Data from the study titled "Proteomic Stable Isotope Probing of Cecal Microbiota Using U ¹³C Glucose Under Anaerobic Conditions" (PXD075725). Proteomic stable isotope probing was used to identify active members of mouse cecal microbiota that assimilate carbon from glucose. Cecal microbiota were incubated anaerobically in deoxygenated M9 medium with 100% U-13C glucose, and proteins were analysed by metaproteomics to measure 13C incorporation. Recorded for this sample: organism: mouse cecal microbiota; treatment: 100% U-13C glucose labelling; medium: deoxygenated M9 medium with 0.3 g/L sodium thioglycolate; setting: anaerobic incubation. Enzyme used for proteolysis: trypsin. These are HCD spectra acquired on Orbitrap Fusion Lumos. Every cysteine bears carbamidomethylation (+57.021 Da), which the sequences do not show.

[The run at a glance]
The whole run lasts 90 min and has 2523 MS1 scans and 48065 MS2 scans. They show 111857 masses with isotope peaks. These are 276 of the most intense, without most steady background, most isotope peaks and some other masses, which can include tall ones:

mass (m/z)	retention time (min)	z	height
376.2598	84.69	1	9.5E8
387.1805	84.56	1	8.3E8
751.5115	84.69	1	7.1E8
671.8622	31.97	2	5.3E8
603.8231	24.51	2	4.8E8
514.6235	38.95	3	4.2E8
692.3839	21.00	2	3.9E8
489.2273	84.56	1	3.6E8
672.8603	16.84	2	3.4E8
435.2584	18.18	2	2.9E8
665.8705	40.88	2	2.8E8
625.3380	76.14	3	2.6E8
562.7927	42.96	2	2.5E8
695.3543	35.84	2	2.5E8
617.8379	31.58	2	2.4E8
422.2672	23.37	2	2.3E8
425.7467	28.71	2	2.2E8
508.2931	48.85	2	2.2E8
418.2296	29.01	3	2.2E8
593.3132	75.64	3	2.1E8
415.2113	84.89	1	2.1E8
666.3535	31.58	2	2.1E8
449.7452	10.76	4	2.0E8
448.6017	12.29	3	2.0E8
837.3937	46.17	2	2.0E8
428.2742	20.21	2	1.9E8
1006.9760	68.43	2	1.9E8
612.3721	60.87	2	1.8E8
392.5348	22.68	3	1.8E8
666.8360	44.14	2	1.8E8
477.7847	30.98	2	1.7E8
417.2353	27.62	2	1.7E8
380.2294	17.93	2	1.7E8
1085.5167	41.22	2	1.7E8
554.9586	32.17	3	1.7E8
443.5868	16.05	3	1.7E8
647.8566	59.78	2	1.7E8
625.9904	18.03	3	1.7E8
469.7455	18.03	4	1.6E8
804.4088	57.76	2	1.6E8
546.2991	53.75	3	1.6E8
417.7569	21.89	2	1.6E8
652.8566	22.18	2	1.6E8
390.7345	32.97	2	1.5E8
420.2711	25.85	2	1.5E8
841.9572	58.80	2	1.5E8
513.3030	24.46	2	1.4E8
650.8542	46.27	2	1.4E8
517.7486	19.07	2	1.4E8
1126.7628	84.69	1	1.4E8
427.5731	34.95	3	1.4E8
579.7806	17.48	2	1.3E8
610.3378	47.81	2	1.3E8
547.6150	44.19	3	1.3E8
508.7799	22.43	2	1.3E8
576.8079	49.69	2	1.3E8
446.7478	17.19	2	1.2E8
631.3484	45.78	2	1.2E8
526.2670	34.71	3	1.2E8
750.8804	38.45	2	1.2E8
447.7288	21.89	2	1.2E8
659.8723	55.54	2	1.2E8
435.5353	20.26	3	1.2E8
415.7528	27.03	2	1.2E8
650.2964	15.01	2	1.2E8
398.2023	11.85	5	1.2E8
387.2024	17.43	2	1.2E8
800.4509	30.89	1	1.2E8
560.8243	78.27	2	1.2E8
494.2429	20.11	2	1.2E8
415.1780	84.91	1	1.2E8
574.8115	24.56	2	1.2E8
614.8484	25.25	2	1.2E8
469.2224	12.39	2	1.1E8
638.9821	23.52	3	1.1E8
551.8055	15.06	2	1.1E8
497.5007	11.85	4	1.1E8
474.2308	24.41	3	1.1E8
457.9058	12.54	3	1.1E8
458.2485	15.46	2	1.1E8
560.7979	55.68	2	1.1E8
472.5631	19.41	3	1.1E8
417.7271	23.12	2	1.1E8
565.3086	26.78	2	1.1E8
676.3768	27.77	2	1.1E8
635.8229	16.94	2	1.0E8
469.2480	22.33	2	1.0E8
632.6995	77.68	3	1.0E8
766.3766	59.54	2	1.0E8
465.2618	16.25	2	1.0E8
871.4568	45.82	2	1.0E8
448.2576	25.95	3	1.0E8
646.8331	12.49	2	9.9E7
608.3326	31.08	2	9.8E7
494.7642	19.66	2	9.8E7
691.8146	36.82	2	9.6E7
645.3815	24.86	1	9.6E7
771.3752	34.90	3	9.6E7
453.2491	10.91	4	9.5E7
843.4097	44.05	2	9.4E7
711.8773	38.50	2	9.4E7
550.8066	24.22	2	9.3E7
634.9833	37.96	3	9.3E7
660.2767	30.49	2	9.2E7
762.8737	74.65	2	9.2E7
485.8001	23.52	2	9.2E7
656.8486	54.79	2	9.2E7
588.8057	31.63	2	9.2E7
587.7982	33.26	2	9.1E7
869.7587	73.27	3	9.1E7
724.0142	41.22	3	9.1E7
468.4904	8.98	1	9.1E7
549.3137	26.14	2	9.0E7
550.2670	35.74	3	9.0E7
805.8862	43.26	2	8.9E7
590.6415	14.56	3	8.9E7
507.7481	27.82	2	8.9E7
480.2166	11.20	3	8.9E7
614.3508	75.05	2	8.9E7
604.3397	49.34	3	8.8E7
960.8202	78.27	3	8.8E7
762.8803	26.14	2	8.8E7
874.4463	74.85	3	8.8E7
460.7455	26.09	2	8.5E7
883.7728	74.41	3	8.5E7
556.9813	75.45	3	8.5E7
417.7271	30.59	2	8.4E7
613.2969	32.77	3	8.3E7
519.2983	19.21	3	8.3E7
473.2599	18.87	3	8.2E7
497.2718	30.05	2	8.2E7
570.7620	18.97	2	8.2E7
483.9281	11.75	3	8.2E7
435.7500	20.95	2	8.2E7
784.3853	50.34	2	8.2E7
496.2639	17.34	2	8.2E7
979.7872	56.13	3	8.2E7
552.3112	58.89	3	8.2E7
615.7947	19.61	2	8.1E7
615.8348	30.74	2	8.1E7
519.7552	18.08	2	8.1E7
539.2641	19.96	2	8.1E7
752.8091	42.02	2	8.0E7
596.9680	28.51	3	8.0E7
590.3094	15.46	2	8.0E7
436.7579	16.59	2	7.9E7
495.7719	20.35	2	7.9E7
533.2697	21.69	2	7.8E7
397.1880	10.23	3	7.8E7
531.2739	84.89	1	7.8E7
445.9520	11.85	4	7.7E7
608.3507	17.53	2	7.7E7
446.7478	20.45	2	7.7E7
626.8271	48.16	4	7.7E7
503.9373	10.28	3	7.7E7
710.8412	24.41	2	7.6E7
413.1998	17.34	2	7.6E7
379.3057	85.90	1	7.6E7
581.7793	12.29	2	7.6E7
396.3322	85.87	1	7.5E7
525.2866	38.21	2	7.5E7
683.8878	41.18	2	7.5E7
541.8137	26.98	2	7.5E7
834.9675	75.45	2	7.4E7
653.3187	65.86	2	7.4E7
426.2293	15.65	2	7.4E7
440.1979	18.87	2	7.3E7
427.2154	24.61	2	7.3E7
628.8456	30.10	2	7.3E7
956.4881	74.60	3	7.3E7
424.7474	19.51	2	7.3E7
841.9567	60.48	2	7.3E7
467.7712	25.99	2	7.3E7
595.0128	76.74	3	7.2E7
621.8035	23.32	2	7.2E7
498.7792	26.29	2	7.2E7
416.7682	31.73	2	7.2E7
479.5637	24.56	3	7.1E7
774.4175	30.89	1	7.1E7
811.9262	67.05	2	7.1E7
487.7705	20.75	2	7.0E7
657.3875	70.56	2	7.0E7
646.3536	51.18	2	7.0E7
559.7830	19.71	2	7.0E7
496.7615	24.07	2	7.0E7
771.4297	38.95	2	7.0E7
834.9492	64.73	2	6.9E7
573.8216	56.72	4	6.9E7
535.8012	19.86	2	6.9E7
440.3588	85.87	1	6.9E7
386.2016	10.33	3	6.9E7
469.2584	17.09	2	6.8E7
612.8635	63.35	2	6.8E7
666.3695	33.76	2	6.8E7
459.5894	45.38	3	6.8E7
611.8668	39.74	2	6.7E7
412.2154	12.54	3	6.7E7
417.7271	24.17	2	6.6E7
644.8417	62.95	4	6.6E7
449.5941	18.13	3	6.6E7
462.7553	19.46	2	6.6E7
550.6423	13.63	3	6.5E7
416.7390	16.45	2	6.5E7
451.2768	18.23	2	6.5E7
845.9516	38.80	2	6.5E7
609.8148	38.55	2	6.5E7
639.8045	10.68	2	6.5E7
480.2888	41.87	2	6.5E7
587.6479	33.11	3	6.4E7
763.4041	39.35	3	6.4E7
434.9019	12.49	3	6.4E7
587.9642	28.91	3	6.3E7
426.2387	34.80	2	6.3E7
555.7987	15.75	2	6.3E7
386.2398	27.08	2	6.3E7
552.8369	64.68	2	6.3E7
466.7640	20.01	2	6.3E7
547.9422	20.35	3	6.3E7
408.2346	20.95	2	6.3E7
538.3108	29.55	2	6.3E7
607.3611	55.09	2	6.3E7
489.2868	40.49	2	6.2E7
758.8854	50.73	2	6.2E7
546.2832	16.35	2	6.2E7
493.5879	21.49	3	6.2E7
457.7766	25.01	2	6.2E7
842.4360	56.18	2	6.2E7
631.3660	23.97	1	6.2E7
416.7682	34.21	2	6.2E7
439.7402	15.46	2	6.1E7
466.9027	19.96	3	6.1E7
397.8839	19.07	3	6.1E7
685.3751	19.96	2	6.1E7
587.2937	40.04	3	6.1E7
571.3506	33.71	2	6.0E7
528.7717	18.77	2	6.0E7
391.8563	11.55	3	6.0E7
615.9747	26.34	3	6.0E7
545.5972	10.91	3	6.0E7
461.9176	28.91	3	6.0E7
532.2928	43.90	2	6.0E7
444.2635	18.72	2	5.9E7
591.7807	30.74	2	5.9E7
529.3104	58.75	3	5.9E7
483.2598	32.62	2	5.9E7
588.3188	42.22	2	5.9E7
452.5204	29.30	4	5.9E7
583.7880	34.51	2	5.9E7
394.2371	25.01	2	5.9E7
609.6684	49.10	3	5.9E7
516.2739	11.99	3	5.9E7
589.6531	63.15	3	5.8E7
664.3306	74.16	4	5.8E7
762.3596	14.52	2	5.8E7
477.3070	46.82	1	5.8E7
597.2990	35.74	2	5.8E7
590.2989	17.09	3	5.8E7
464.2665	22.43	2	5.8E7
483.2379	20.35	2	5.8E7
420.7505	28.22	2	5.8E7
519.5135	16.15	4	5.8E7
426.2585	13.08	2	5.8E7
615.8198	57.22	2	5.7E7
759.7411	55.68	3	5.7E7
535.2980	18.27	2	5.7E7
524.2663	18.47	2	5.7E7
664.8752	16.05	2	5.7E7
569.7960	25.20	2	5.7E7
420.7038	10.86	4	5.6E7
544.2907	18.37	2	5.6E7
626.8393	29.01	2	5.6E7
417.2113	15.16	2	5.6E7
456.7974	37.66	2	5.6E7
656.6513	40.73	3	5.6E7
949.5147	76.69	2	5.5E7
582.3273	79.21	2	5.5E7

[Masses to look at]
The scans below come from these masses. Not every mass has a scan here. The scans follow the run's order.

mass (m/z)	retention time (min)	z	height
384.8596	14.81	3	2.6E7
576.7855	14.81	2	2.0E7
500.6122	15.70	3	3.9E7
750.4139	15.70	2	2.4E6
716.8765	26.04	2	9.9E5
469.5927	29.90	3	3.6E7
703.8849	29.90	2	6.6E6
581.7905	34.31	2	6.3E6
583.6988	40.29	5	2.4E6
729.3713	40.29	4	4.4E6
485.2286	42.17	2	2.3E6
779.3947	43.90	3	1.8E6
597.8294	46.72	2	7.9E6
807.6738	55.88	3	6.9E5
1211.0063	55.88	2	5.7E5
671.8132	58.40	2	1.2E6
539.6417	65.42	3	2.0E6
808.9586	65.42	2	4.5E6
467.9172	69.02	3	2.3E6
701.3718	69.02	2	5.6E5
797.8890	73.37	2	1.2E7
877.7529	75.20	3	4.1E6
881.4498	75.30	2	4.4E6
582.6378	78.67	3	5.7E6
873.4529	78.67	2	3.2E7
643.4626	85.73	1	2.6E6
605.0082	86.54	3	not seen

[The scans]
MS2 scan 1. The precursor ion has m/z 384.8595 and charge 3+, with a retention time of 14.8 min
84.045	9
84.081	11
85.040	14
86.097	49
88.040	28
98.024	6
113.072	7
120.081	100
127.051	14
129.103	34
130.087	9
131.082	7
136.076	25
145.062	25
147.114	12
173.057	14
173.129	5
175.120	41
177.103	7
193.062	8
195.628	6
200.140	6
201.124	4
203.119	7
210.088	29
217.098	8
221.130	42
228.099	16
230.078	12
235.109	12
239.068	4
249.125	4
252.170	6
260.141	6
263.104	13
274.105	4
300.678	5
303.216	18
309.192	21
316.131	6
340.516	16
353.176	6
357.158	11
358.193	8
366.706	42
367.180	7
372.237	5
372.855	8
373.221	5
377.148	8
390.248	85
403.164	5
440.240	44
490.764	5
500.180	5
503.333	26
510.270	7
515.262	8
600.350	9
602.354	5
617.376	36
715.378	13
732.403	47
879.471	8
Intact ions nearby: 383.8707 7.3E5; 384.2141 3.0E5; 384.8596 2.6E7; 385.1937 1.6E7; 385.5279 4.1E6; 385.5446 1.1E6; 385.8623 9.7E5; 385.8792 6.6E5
Candidate: DGTFDNLSKR
Probability: 99%
Identified fragments: 175.120 [y1], 303.216 [y2], 390.248 [y3], 195.628 [y3(2+)], 503.333 [y4], 252.170 [y4(2+)], 617.376 [y5], 309.192 [y5(2+)], 732.403 [y6], 366.706 [y6(2+)], 879.471 [y7], 440.240 [y7(2+)], 490.764 [y8(2+)], 173.057 [b2], 274.105 [b3], 372.237 [y3-H2O], 373.221 [y3-NH3], 600.350 [y5-NH3], 300.678 [y5-NH3(2+)], 715.378 [y6-NH3], 358.193 [y6-NH3(2+)], 510.270 [y9-H2O(2+)], 403.164 [b4-H2O], 88.040 [a1], 145.062 [a2], 173.129 [int(LS-CO)], 201.124 [int(LS)], 221.130 [int(TF-CO)], 230.078 [int(DN)], 235.109 [int(FD-CO)], 249.125 [int(TF)], 263.104 [int(FD)], 377.148 [int(FDN)], 84.081 [immonium K-NH3], 86.097 [immonium L/I], 120.081 [immonium F]

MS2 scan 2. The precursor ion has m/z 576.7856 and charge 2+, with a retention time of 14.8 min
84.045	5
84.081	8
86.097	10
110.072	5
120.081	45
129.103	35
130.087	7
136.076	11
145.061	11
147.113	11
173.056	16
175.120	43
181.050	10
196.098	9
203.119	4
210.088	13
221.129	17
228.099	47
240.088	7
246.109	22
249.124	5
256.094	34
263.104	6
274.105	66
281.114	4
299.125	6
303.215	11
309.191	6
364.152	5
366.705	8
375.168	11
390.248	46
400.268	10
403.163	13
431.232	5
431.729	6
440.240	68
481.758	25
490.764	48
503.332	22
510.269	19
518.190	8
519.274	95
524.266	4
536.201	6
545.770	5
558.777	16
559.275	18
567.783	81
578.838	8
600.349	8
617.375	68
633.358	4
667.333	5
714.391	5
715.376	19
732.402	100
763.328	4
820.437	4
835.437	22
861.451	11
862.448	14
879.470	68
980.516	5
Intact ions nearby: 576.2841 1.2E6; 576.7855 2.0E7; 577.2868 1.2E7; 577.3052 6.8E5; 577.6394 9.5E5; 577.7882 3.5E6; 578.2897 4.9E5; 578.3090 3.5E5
The same neutral mass as scan 1, in a different charge state and at about the same time. Shared peaks include scan 1's y4, y5, y5(2+), y6, y6(2+), y7, y7(2+) and y8(2+).
Candidate: DGTFDNLSKR
Probability: 99%
Identified fragments: 175.120 [y1], 303.215 [y2], 390.248 [y3], 503.332 [y4], 617.375 [y5], 309.191 [y5(2+)], 732.402 [y6], 366.705 [y6(2+)], 879.470 [y7], 440.240 [y7(2+)], 980.516 [y8], 490.764 [y8(2+)], 519.274 [y9(2+)], 173.056 [b2], 274.105 [b3], 536.201 [b5], 763.328 [b7], 600.349 [y5-NH3], 714.391 [y6-H2O], 715.376 [y6-NH3], 862.448 [y7-NH3], 431.232 [y7-H2O(2+)], 431.729 [y7-NH3(2+)], 481.758 [y8-H2O(2+)], 510.269 [y9-H2O(2+)], 256.094 [b3-H2O], 403.163 [b4-H2O], 518.190 [b5-H2O], 145.061 [a2], 246.109 [a3], 567.783 [prec-H2O(2+)], 221.129 [int(TF-CO)], 249.124 [int(TF)], 263.104 [int(FD)], 364.152 [int(TFD)], 84.081 [immonium K-NH3], 86.097 [immonium L/I], 120.081 [immonium F]

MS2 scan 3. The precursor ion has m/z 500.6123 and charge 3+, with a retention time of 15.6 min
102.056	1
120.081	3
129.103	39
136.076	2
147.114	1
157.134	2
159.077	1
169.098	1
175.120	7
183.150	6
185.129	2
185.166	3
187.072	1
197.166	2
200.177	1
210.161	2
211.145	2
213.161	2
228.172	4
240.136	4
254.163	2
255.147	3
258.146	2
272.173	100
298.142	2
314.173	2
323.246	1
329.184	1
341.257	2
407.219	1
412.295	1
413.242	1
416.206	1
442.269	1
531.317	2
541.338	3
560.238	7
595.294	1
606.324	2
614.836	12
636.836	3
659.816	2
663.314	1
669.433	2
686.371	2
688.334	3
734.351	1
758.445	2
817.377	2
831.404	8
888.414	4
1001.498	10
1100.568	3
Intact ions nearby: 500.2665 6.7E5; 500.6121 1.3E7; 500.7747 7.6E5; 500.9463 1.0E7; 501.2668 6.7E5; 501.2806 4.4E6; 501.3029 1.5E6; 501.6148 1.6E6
Candidate: KVLAEKPAEFDPR
Probability: 99%
Identified fragments: 175.120 [y1], 272.173 [y2], 663.314 [y5], 734.351 [y6], 831.404 [y7], 416.206 [y7(2+)], 636.836 [y11(2+)], 686.371 [y12(2+)], 228.172 [b2], 341.257 [b3], 412.295 [b4], 541.338 [b5], 669.433 [b6], 614.836 [b11(2+)], 254.163 [y2-H2O], 255.147 [y2-NH3], 210.161 [b2-H2O], 211.145 [b2-NH3], 323.246 [b3-H2O], 606.324 [b11-NH3(2+)], 200.177 [a2], 157.134 [int(LA-CO)], 169.098 [int(PA)], 185.129 [int(LA)], 185.166 [int(VL-CO)], 213.161 [int(VL)], 240.136 [int(EK-H2O)], 258.146 [int(EK)], 298.142 [int(PAE)], 314.173 [int(LAE)], 329.184 [int(AEK)], 413.242 [int(VLAE)], 442.269 [int(LAEK)], 560.238 [int(PAEFD)], 102.056 [immonium E], 120.081 [immonium F]

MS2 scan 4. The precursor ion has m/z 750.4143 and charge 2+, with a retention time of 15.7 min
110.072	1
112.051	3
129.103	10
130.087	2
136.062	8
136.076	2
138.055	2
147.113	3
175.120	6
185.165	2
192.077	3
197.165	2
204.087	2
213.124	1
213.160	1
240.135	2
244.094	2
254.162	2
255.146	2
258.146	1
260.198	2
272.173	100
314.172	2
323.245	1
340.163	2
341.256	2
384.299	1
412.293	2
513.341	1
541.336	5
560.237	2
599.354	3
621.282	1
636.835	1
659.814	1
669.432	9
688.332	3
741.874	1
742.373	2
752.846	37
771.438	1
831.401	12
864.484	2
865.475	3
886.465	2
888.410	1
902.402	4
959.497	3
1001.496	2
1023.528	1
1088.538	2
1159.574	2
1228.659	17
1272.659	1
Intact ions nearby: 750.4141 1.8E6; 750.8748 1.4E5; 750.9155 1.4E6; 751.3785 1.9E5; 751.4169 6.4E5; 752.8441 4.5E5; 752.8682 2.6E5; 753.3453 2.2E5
Same neutral mass as scan 3, in a different charge state and at about the same time. Shared peaks include that scan's b3, b4, b5, b6, y1, y2, y7 and y11(2+).
Candidate: KVLAEKPAEFDPR
Probability: 99%
Identified fragments: 175.120 [y1], 272.173 [y2], 831.401 [y7], 959.497 [y8], 1088.538 [y9], 1159.574 [y10], 1272.659 [y11], 636.835 [y11(2+)], 341.256 [b3], 412.293 [b4], 541.336 [b5], 669.432 [b6], 1228.659 [b11], 254.162 [y2-H2O], 255.146 [y2-NH3], 323.245 [b3-H2O], 384.299 [a4], 513.341 [a5], 185.165 [int(VL-CO)], 213.160 [int(VL)], 240.135 [int(EK-H2O)], 258.146 [int(EK)], 314.172 [int(LAE)], 560.237 [int(PAEFD)]
Likely also present: YGLGSHDTAPNQIK, 2+, precursor 750.88. Ions: 147.113 [y1], 260.198 [y2], 599.354 [y5], 771.438 [y7], 886.465 [y8], 902.402 [b9], 1023.528 [y9]

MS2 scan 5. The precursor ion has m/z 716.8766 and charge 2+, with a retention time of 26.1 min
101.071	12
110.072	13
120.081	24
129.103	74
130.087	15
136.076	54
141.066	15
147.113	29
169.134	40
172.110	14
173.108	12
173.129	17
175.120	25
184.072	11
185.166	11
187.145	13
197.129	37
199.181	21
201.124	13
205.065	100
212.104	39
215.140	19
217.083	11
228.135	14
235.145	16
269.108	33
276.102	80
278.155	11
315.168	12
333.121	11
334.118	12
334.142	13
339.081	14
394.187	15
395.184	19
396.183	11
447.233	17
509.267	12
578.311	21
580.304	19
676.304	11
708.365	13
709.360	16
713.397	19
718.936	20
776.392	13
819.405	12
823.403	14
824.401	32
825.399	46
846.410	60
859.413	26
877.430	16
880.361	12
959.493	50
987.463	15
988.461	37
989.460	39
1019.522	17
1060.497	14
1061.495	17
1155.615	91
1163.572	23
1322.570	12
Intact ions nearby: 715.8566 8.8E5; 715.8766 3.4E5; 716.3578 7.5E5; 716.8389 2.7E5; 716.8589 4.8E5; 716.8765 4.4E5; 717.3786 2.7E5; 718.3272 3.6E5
Candidate: KADVTVDGINAAMK
Probability: 70%
Identified fragments: 147.113 [y1], 278.155 [y2], 819.405 [y8], 1019.522 [y10], 315.168 [b3], 1155.615 [b12], 578.311 [b12(2+)], 129.103 [y1-H2O], 130.087 [y1-NH3], 708.365 [prec-NH3(2+)]

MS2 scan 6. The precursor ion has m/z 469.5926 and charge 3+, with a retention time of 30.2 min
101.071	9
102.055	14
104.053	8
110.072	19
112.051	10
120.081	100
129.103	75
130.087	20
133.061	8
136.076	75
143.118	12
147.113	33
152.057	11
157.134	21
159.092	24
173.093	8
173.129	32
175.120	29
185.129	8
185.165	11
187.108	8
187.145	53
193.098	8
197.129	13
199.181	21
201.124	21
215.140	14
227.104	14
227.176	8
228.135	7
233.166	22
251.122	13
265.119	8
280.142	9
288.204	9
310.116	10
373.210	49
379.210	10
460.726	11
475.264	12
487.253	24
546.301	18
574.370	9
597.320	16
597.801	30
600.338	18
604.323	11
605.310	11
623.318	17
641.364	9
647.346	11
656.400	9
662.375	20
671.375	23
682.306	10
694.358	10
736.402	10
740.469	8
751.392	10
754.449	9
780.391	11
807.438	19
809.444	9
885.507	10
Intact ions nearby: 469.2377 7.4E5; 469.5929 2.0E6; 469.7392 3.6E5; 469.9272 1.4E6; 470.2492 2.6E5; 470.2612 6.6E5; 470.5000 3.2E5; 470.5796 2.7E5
Candidate: LGDHVTLALNPEK
Probability: 99%
Identified fragments: 147.113 [y1], 373.210 [y3], 187.108 [y3(2+)], 487.253 [y4], 600.338 [y5], 671.375 [y6], 885.507 [y8], 647.346 [y12(2+)], 623.318 [b6], 736.402 [b7], 807.438 [b8], 129.103 [y1-H2O], 130.087 [y1-NH3], 605.310 [b6-H2O], 143.118 [a2], 310.116 [int(GDH)], 102.055 [immonium E], 110.072 [immonium H]

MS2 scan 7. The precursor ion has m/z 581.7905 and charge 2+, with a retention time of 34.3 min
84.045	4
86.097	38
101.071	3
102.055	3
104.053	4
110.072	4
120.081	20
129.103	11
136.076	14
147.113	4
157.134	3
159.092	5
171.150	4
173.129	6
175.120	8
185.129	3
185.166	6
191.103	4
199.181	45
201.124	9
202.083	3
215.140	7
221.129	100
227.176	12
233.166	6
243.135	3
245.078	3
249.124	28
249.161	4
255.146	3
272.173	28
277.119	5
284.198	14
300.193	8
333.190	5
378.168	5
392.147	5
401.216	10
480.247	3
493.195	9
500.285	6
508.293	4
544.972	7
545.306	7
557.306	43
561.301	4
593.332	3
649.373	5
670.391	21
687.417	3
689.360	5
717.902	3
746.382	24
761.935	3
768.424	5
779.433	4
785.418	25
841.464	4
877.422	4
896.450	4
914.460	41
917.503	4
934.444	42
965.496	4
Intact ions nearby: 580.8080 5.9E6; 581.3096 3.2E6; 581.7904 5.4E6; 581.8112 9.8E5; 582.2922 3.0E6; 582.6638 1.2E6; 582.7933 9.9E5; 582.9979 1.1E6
Candidate: TFEDLGVEPR
Probability: 99%
Identified fragments: 175.120 [y1], 272.173 [y2], 401.216 [y3], 500.285 [y4], 557.306 [y5], 670.391 [y6], 785.418 [y7], 914.460 [y8], 249.124 [b2], 378.168 [b3], 493.195 [b4], 255.146 [y2-NH3], 896.450 [y8-H2O], 221.129 [a2], 245.078 [int(ED)], 277.119 [int(FE)], 392.147 [int(FED)], 84.045 [immonium E-H2O], 86.097 [immonium L/I], 102.055 [immonium E], 120.081 [immonium F]

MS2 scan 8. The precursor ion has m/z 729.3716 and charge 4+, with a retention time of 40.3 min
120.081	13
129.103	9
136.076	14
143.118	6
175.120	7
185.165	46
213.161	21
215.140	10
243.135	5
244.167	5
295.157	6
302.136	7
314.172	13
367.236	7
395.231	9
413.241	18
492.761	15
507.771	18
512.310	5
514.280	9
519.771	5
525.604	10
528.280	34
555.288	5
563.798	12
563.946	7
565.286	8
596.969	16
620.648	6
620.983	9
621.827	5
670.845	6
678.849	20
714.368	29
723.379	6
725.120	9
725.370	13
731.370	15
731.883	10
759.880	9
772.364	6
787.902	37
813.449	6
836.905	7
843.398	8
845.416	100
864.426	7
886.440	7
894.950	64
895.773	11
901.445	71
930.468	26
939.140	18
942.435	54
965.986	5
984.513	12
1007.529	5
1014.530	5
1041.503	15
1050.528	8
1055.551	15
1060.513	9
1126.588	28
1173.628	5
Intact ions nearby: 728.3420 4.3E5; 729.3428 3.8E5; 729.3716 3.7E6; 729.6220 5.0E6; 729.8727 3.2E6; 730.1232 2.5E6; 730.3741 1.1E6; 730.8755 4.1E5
Candidate: ELREELGIEATVGEYVASHQREVSGR
Probability: 90%
Identified fragments: 175.120 [y1], 1055.551 [y9], 1126.588 [y10], 563.798 [y10(2+)], 787.902 [y14(2+)], 243.135 [b2], 528.280 [b4], 670.845 [b12(2+)], 845.416 [b15(2+)], 894.950 [b16(2+)], 930.468 [b17(2+)], 813.449 [y7-H2O], 836.905 [b15-NH3(2+)], 886.440 [b16-NH3(2+)], 215.140 [a2], 725.120 [prec-NH3(4+)], 302.136 [int(EAT)], 314.172 [int(IEA)], 413.241 [int(ELGI)], 136.076 [immonium Y], 725.370 [prec-NH3(4+) 13C]

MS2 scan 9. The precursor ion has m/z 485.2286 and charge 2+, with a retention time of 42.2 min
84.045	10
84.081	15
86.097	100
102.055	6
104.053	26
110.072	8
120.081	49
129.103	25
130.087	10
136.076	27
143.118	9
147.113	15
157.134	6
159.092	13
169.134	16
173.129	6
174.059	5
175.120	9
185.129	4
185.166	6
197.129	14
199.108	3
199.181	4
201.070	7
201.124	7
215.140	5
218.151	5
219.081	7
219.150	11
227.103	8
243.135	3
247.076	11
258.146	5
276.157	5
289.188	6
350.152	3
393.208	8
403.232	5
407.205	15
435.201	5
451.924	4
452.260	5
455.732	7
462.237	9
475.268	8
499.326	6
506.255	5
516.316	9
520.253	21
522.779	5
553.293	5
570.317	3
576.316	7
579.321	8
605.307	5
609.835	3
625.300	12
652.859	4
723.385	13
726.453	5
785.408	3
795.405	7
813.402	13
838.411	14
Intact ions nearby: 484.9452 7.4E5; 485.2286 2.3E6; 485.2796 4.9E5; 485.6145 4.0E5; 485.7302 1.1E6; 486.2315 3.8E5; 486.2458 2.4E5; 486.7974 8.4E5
Candidate: MDFTWAAK
Probability: 99%
Identified fragments: 147.113 [y1], 218.151 [y2], 289.188 [y3], 475.268 [y4], 576.316 [y5], 723.385 [y6], 838.411 [y7], 247.076 [b2], 129.103 [y1-H2O], 130.087 [y1-NH3], 201.124 [y2-NH3], 219.081 [a2], 435.201 [int(FTW)], 84.081 [immonium K-NH3], 104.053 [immonium M], 120.081 [immonium F], 159.092 [immonium W]

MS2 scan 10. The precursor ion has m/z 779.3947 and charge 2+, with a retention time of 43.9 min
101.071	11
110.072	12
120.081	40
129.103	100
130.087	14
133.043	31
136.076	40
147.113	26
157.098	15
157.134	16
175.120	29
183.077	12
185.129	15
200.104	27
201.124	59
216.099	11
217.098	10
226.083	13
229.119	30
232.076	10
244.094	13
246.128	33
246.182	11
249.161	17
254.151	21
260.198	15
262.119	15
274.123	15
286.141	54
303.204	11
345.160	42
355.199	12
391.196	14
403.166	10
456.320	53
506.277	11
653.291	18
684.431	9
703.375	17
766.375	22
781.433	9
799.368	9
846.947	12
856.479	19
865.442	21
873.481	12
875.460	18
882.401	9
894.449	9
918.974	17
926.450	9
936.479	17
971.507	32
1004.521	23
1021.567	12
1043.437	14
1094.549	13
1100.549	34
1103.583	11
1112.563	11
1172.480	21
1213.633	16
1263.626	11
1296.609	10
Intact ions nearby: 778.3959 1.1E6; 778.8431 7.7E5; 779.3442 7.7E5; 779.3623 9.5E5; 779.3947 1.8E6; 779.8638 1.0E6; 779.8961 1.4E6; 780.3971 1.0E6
Candidate: not identified
Part of the spectrum fits: FNSDGTAVIFDSER, 2+, precursor 779.36. Ions: 175.120 [y1], 262.119 [b2], 391.196 [y3], 653.291 [y5], 766.375 [y6], 865.442 [y7], 936.479 [y8], 1094.549 [y10], 1296.609 [y12]

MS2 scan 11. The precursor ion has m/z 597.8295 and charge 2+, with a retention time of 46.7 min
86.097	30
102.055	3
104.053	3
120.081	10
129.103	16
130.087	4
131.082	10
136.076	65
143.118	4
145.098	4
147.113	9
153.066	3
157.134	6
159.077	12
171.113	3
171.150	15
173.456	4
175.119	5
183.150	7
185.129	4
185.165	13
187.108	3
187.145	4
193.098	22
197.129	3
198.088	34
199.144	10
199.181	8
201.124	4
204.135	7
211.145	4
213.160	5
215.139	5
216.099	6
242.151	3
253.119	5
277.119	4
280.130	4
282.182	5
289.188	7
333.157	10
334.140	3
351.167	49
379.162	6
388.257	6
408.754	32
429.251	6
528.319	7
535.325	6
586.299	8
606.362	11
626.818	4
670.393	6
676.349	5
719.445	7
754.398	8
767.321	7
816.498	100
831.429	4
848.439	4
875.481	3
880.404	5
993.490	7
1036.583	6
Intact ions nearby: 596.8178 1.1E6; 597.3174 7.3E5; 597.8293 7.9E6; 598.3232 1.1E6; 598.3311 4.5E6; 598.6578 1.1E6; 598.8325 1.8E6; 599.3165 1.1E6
Candidate: ASGYPLAFVAAK
Probability: 99%
Identified fragments: 147.113 [y1], 289.188 [y3], 388.257 [y4], 535.325 [y5], 606.362 [y6], 719.445 [y7], 816.498 [y8], 408.754 [y8(2+)], 1036.583 [y10], 159.077 [b2], 216.099 [b3], 379.162 [b4], 129.103 [y1-H2O], 130.087 [y1-NH3], 201.124 [y2-NH3], 198.088 [b3-H2O], 131.082 [a2], 351.167 [a4], 143.118 [int(VA-CO)], 157.134 [int(LA-CO)], 171.113 [int(VA)], 183.150 [int(PL-CO)], 185.129 [int(LA)], 211.145 [int(PL)], 242.151 [int(VAA)], 282.182 [int(PLA)], 429.251 [int(PLAF)], 528.319 [int(PLAFV)], 86.097 [immonium L/I], 120.081 [immonium F], 136.076 [immonium Y]

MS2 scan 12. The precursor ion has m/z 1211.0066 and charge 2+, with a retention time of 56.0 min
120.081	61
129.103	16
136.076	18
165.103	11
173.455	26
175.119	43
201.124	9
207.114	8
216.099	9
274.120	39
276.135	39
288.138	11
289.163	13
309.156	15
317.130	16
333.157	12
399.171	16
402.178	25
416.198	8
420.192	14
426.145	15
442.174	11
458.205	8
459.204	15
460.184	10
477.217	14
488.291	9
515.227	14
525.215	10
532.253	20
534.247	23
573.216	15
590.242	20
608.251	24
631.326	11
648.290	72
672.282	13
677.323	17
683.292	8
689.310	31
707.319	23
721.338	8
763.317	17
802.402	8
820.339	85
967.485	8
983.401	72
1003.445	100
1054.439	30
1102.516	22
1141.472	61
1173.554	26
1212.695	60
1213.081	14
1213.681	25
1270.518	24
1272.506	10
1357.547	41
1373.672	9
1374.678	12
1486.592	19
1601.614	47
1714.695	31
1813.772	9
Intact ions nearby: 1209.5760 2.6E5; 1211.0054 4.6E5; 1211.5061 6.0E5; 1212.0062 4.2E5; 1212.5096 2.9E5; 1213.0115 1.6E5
Candidate: GSFQGMVIDESESAYGDNGGMNR
Probability: 99%
Identified fragments: 175.119 [y1], 289.163 [y2], 534.247 [y5], 648.290 [y6], 763.317 [y7], 820.339 [y8], 983.401 [y9], 1054.439 [y10], 1141.472 [y11], 1270.518 [y12], 1357.547 [y13], 1486.592 [y14], 1601.614 [y15], 1714.695 [y16], 1813.772 [y17], 420.192 [b4], 608.251 [b6], 707.319 [b7], 274.120 [b3-H2O], 402.178 [b4-H2O], 459.204 [b5-H2O], 460.184 [b5-NH3], 590.242 [b6-H2O], 689.310 [b7-H2O], 276.135 [int(FQ)], 288.138 [int(GMV)], 317.130 [int(QGM)], 333.157 [int(FQG)], 416.198 [int(QGMV)], 120.081 [immonium F], 136.076 [immonium Y]

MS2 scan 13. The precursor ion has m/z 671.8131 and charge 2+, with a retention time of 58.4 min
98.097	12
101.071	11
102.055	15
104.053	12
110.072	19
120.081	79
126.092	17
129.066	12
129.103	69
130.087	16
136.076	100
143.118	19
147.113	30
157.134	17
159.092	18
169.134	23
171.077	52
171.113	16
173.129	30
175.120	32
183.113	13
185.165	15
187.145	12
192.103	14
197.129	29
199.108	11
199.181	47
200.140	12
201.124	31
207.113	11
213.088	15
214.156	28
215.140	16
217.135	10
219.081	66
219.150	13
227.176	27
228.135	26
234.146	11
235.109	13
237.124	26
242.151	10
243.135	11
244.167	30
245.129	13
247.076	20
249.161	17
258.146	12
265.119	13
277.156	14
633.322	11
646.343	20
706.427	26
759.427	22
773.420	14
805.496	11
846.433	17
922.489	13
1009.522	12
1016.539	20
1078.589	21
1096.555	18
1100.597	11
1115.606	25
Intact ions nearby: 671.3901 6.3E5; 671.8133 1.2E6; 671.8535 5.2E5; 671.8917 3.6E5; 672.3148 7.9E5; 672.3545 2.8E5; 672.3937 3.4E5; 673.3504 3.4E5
Candidate: DM(ox)ASYIEQIEK
Probability: 99%
Identified fragments: 147.113 [y1], 646.343 [y5], 759.427 [y6], 922.489 [y7], 1009.522 [y8], 129.103 [y1-H2O], 130.087 [y1-NH3], 258.146 [y2-H2O], 101.071 [immonium Q], 102.055 [immonium E], 104.053 [immonium M], 136.076 [immonium Y]
Likely also present: IIVGINVSELER, 2+, precursor 671.39. Ions: 175.120 [y1], 227.176 [b2], 633.322 [y5], 846.433 [y7], 1016.539 [y9], 1115.606 [y10]

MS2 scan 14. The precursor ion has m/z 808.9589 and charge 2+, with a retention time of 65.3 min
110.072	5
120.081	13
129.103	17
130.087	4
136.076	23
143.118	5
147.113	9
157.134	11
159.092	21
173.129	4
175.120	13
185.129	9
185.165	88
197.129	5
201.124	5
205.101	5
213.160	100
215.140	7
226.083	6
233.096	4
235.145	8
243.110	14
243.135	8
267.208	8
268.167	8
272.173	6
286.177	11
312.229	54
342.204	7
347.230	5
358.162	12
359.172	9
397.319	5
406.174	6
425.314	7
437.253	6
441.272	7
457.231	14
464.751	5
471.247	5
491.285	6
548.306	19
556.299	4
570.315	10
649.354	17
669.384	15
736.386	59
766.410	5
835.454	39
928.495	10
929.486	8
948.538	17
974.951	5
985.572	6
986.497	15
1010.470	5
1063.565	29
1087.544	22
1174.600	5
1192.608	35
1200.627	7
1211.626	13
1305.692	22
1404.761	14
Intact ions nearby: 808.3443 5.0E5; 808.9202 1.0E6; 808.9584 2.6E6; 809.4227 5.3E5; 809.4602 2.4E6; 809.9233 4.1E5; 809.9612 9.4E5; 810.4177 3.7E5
Candidate: IVVIEDLVSTGGSSLK
Probability: 98%
Identified fragments: 147.113 [y1], 347.230 [y3], 491.285 [y5], 548.306 [y6], 649.354 [y7], 736.386 [y8], 835.454 [y9], 948.538 [y10], 1063.565 [y11], 1192.608 [y12], 1305.692 [y13], 1404.761 [y14], 213.160 [b2], 312.229 [b3], 425.314 [b4], 669.384 [b6], 129.103 [y1-H2O], 130.087 [y1-NH3], 1174.600 [y12-H2O], 185.165 [a2], 397.319 [a4], 173.129 [int(SL-CO)], 201.124 [int(SL)], 215.140 [int(IE-CO)], 243.135 [int(IE)], 342.204 [int(VIE)], 358.162 [int(IED)], 441.272 [int(VVIE)], 457.231 [int(VIED)], 471.247 [int(IEDL)]

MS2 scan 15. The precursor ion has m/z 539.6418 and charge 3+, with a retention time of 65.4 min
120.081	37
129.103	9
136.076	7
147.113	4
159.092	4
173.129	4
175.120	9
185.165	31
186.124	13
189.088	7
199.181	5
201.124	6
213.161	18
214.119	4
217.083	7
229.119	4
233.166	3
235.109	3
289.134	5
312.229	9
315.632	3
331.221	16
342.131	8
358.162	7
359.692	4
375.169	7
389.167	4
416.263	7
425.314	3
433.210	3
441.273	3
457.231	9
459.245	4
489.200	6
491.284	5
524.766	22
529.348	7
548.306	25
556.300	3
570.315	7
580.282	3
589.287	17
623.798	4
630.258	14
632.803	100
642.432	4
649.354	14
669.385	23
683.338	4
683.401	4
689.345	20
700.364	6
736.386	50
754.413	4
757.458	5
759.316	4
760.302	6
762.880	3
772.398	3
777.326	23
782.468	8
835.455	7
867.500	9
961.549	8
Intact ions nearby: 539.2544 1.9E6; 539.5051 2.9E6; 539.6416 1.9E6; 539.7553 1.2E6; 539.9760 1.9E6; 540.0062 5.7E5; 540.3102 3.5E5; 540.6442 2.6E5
The same neutral mass as scan 14, in a different charge state and at about the same time. The peaks in common include that scan's b4, b6, y1, y5, y6, y7, y8 and y9.
Candidate: IVVIEDLVSTGGSSLK
Probability: 65%
Other possibilities: VVIIEDLVSTGGSSLK (35%)
Different peptides fit this precursor.
Identified fragments for the leading candidate: 147.113 [y1], 491.284 [y5], 548.306 [y6], 649.354 [y7], 736.386 [y8], 835.455 [y9], 213.161 [b2], 312.229 [b3], 425.314 [b4], 669.385 [b6], 782.468 [b7], 129.103 [y1-H2O], 359.692 [y8-H2O(2+)], 185.165 [a2], 358.162 [int(IED)], 441.273 [int(VVIE)], 457.231 [int(VIED)]

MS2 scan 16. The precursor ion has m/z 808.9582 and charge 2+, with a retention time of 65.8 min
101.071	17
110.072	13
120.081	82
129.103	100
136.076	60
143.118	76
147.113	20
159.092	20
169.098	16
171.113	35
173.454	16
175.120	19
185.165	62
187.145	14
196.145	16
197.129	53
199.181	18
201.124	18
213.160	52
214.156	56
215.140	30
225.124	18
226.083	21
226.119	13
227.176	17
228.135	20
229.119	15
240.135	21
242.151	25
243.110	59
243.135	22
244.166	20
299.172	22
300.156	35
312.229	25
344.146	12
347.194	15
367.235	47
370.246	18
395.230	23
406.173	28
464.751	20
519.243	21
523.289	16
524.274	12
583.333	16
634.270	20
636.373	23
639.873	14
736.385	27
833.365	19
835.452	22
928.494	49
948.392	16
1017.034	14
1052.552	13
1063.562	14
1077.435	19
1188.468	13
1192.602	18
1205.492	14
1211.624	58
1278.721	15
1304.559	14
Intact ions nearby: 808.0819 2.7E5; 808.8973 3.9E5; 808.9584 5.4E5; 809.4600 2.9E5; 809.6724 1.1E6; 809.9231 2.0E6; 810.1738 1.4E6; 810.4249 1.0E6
Same precursor as scan 14 and at about the same time. Recurring here: that scan's b2, b3, y1, y8, y9, y11 and y12.
Candidate: IVVIEDLVSTGGSSLK
Probability: 90%
Identified fragments: 147.113 [y1], 736.385 [y8], 835.452 [y9], 1063.562 [y11], 1192.602 [y12], 213.160 [b2], 312.229 [b3], 129.103 [y1-H2O], 185.165 [a2]

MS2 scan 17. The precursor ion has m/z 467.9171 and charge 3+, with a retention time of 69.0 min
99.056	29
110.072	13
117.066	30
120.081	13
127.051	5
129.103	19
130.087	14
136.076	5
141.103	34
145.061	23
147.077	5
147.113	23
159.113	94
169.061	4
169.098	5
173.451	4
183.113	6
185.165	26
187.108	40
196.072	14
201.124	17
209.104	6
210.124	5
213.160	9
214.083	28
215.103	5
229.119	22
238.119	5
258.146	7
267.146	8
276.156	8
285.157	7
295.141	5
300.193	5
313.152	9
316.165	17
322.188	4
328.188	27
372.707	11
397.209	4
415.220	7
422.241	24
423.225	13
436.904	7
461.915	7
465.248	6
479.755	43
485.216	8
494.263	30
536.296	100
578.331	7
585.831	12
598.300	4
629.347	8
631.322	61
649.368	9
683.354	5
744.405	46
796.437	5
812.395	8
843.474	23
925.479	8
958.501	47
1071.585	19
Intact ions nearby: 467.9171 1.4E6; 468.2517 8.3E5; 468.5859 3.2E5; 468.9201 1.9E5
Candidate: GSSVLDVIHAFEK
Probability: 99%
Identified fragments: 147.113 [y1], 276.156 [y2], 423.225 [y3], 494.263 [y4], 631.322 [y5], 316.165 [y5(2+)], 744.405 [y6], 372.707 [y6(2+)], 843.474 [y7], 422.241 [y7(2+)], 958.501 [y8], 479.755 [y8(2+)], 1071.585 [y9], 536.296 [y9(2+)], 585.831 [y10(2+)], 629.347 [y11(2+)], 145.061 [b2], 129.103 [y1-H2O], 130.087 [y1-NH3], 258.146 [y2-H2O], 127.051 [b2-H2O], 214.083 [b3-H2O], 313.152 [b4-H2O], 117.066 [a2], 461.915 [prec-H2O(3+)], 159.113 [int(SV-CO)], 169.098 [int(SV-H2O)], 185.165 [int(VL-CO)], 187.108 [int(SV)], 201.124 [int(LD-CO)], 209.104 [int(HA)], 213.160 [int(VL)], 215.103 [int(DV)], 229.119 [int(LD)], 300.193 [int(SVL)], 322.188 [int(IHA)], 328.188 [int(VLD)], 415.220 [int(SVLD)], 465.248 [int(DVIH)], 485.216 [int(HAFE)], 110.072 [immonium H], 120.081 [immonium F]

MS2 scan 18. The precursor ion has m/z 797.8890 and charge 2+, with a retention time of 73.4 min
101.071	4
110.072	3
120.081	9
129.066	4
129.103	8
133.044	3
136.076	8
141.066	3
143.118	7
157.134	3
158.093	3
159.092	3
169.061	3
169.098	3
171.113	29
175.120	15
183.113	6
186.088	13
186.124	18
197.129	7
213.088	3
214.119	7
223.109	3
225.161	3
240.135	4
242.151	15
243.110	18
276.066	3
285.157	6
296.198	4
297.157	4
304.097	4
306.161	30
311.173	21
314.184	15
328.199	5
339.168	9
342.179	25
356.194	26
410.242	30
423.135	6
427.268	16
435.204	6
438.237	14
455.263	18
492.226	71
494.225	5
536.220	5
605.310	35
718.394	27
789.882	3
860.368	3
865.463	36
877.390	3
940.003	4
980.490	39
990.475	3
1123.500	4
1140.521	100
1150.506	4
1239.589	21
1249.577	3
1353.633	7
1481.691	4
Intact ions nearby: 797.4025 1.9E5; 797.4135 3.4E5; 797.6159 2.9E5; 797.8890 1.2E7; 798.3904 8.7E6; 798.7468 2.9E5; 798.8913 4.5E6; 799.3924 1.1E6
Candidate: IGANVCDFLIGEMR
Probability: 99%
Identified fragments: 175.120 [y1], 306.161 [y2], 435.204 [y3], 492.226 [y4], 605.310 [y5], 718.394 [y6], 865.463 [y7], 980.490 [y8], 1140.521 [y9], 1239.589 [y10], 1353.633 [y11], 1481.691 [y13], 171.113 [b2], 242.151 [b3], 356.194 [b4], 455.263 [b5], 877.390 [b8], 990.475 [b9], 158.093 [y1-NH3], 1123.500 [y9-NH3], 339.168 [b4-NH3], 438.237 [b5-NH3], 860.368 [b8-NH3], 143.118 [a2], 328.199 [a4], 427.268 [a5], 101.071 [int(GA-CO)], 129.066 [int(GA)], 186.088 [int(AN)], 186.124 [int(NV-CO)], 214.119 [int(NV)], 243.110 [int(GAN)], 276.066 [int(CD)], 285.157 [int(ANV)], 342.179 [int(GANV)], 423.135 [int(CDF)], 536.220 [int(CDFL)], 120.081 [immonium F], 133.044 [immonium C(cam)]

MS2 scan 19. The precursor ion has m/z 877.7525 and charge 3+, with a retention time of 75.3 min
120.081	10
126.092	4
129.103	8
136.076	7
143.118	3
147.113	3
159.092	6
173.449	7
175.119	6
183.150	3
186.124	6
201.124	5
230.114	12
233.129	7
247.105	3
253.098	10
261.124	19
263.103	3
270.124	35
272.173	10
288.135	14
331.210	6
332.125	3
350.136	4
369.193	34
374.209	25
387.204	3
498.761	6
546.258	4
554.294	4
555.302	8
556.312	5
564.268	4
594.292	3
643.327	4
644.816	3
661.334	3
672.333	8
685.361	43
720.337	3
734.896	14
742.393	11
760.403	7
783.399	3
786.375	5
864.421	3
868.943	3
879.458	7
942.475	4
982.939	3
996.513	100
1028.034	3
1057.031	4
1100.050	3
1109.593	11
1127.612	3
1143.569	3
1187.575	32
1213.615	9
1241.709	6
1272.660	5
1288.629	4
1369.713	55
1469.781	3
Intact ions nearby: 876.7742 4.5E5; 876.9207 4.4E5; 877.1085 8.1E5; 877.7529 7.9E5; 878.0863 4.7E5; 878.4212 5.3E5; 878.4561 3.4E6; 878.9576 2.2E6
Candidate: GNSSSSEVFSDAAKIEGEIMSTGTVK
Probability: 60%
Identified fragments: 147.113 [y1], 868.943 [y17(2+)], 942.475 [y18(2+)], 1100.050 [y21(2+)], 1143.569 [y22(2+)], 129.103 [y1-H2O], 120.081 [immonium F]
Likely also present: WTVPYLPINPEDVGR, 2+, precursor 878.46. Ions: 175.119 [y1], 288.135 [b2], 331.210 [y3], 387.204 [b3], 672.333 [y6], 760.403 [b6], 786.375 [y7], 996.513 [y9], 1109.593 [y10], 1272.660 [y11], 1369.713 [y12]

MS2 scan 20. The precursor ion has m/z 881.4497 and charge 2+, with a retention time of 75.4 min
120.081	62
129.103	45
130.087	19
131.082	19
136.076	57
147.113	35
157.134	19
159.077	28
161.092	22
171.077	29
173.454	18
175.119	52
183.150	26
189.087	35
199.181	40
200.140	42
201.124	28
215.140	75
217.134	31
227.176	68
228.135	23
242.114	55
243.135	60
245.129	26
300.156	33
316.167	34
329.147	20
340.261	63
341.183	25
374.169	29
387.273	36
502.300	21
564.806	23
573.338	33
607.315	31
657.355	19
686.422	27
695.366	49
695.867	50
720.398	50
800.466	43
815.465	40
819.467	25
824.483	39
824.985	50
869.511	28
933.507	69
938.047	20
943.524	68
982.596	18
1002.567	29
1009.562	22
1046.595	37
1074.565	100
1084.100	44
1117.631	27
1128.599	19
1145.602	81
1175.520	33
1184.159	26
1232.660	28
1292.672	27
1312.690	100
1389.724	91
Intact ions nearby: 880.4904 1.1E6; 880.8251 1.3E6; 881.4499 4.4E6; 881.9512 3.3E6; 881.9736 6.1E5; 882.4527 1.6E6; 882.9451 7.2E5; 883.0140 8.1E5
Candidate: LEGTEDALNVIM(ox)EAIK
Probability: 99%
Identified fragments: 147.113 [y1], 607.315 [y5], 720.398 [y6], 819.467 [y7], 933.507 [y8], 1046.595 [y9], 1117.631 [y10], 1232.660 [y11], 243.135 [b2], 300.156 [b3], 129.103 [y1-H2O], 130.087 [y1-NH3], 869.511 [y8-CH4SO], 982.596 [y9-CH4SO], 215.140 [a2]

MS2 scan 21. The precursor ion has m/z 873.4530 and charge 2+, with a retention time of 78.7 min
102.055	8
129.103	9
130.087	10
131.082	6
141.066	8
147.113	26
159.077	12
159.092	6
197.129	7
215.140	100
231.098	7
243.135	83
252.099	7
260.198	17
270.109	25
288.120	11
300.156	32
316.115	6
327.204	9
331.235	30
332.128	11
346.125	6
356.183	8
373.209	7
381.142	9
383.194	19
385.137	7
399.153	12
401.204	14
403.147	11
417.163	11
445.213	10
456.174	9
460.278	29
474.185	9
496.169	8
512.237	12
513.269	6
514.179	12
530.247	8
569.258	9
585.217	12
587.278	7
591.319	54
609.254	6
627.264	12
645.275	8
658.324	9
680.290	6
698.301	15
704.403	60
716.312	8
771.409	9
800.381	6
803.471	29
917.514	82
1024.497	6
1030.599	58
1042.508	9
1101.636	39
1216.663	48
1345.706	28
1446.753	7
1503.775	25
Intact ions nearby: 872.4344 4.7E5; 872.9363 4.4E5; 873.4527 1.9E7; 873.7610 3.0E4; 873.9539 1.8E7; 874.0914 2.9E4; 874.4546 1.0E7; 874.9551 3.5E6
Compared with scan 20, this peptide measures about 15.99 Da lighter. Shared peaks include that scan's b2, b3 and y1. Moved by the same mass: scan 20's y5 to 591.319, y6 to 704.403, y7 to 803.471, y8 to 917.514, y9 to 1030.599.
Candidate: LEGTEDALNVIMEAIK
Probability: 99%
Identified fragments: 147.113 [y1], 260.198 [y2], 331.235 [y3], 460.278 [y4], 591.319 [y5], 704.403 [y6], 803.471 [y7], 917.514 [y8], 1030.599 [y9], 1101.636 [y10], 1216.663 [y11], 1345.706 [y12], 1446.753 [y13], 1503.775 [y14], 243.135 [b2], 300.156 [b3], 401.204 [b4], 530.247 [b5], 645.275 [b6], 716.312 [b7], 1042.508 [b10], 129.103 [y1-H2O], 130.087 [y1-NH3], 383.194 [b4-H2O], 512.237 [b5-H2O], 627.264 [b6-H2O], 698.301 [b7-H2O], 1024.497 [b10-H2O], 215.140 [a2], 373.209 [a4], 131.082 [int(GT-CO)], 141.066 [int(GT-H2O)], 159.077 [int(GT)], 231.098 [int(TE)], 270.109 [int(EGT-H2O)], 288.120 [int(EGT)], 316.115 [int(EDA)], 327.204 [int(LNV)], 332.128 [int(MEA)], 346.125 [int(TED)], 403.147 [int(GTED)], 417.163 [int(EGTE)], 445.213 [int(IMEA)], 102.055 [immonium E]

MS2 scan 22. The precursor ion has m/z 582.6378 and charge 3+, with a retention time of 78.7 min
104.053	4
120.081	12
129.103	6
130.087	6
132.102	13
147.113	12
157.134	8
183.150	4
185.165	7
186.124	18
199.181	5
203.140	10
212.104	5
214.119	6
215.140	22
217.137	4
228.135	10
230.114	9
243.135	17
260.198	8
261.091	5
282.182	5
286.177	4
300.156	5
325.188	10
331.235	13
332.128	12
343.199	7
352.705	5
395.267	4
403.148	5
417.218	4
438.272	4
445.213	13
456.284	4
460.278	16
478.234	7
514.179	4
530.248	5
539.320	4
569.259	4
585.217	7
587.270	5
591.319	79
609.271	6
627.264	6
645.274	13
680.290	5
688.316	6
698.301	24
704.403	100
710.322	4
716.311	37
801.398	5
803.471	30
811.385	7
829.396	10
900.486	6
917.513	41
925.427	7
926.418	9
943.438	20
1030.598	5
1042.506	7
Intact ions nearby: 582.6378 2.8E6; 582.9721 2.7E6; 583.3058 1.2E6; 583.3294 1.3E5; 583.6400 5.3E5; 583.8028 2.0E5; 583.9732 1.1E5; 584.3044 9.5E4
The same neutral mass as scan 21, in a different charge state and at about the same time. Shared peaks include that scan's y2, y3, y4, y5, y6, y7, y8 and y9.
Candidate: LEGTEDALNVIMEAIK
Probability: 99%
Identified fragments: 147.113 [y1], 260.198 [y2], 331.235 [y3], 460.278 [y4], 591.319 [y5], 704.403 [y6], 352.705 [y6(2+)], 803.471 [y7], 917.513 [y8], 1030.598 [y9], 243.135 [b2], 300.156 [b3], 530.248 [b5], 645.274 [b6], 716.311 [b7], 829.396 [b8], 943.438 [b9], 1042.506 [b10], 129.103 [y1-H2O], 130.087 [y1-NH3], 900.486 [y8-NH3], 627.264 [b6-H2O], 698.301 [b7-H2O], 811.385 [b8-H2O], 925.427 [b9-H2O], 926.418 [b9-NH3], 215.140 [a2], 688.316 [a7], 801.398 [a8], 186.124 [int(NV-CO)], 214.119 [int(NV)], 228.135 [int(LN)], 261.091 [int(ME)], 332.128 [int(MEA)], 403.148 [int(GTED)], 445.213 [int(IMEA)], 104.053 [immonium M]

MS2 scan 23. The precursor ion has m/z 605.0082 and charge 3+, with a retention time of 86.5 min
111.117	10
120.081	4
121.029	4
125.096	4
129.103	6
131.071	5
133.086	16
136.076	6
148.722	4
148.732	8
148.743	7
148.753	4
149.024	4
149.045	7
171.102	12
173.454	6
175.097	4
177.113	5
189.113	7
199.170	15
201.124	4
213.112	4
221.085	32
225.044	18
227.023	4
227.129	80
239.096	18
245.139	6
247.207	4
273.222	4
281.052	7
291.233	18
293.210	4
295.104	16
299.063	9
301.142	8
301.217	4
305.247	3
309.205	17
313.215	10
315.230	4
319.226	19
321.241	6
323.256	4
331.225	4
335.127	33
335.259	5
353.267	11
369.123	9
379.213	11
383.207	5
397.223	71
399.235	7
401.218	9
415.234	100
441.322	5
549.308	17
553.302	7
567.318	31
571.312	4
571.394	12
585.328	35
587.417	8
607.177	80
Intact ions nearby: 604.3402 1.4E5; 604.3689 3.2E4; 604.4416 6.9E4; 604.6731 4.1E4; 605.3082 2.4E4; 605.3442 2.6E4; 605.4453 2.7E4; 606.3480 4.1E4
Candidate: unassigned

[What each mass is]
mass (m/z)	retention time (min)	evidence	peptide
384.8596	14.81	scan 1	DGTFDNLSKR
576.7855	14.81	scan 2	DGTFDNLSKR
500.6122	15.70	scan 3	KVLAEKPAEFDPR
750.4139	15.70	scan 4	KVLAEKPAEFDPR
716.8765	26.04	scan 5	KADVTVDGINAAMK (uncertain)
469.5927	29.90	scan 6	LGDHVTLALNPEK
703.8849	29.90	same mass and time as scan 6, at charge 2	LGDHVTLALNPEK
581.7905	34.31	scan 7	TFEDLGVEPR
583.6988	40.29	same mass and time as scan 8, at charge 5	ELREELGIEATVGEYVASHQREVSGR
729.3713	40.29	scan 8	ELREELGIEATVGEYVASHQREVSGR
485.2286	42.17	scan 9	MDFTWAAK
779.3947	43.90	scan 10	unlabelled
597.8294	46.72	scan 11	ASGYPLAFVAAK
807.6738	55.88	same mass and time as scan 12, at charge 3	GSFQGMVIDESESAYGDNGGMNR
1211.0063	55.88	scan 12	GSFQGMVIDESESAYGDNGGMNR
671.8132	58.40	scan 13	DM(ox)ASYIEQIEK
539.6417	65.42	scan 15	IVVIEDLVSTGGSSLK (uncertain)
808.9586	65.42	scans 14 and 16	IVVIEDLVSTGGSSLK
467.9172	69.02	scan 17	GSSVLDVIHAFEK
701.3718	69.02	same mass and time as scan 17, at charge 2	GSSVLDVIHAFEK
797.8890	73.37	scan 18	IGANVCDFLIGEMR
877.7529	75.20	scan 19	GNSSSSEVFSDAAKIEGEIMSTGTVK (uncertain)
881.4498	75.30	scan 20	LEGTEDALNVIM(ox)EAIK
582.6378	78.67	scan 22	LEGTEDALNVIMEAIK
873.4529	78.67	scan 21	LEGTEDALNVIMEAIK
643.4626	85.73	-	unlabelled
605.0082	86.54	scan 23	unlabelled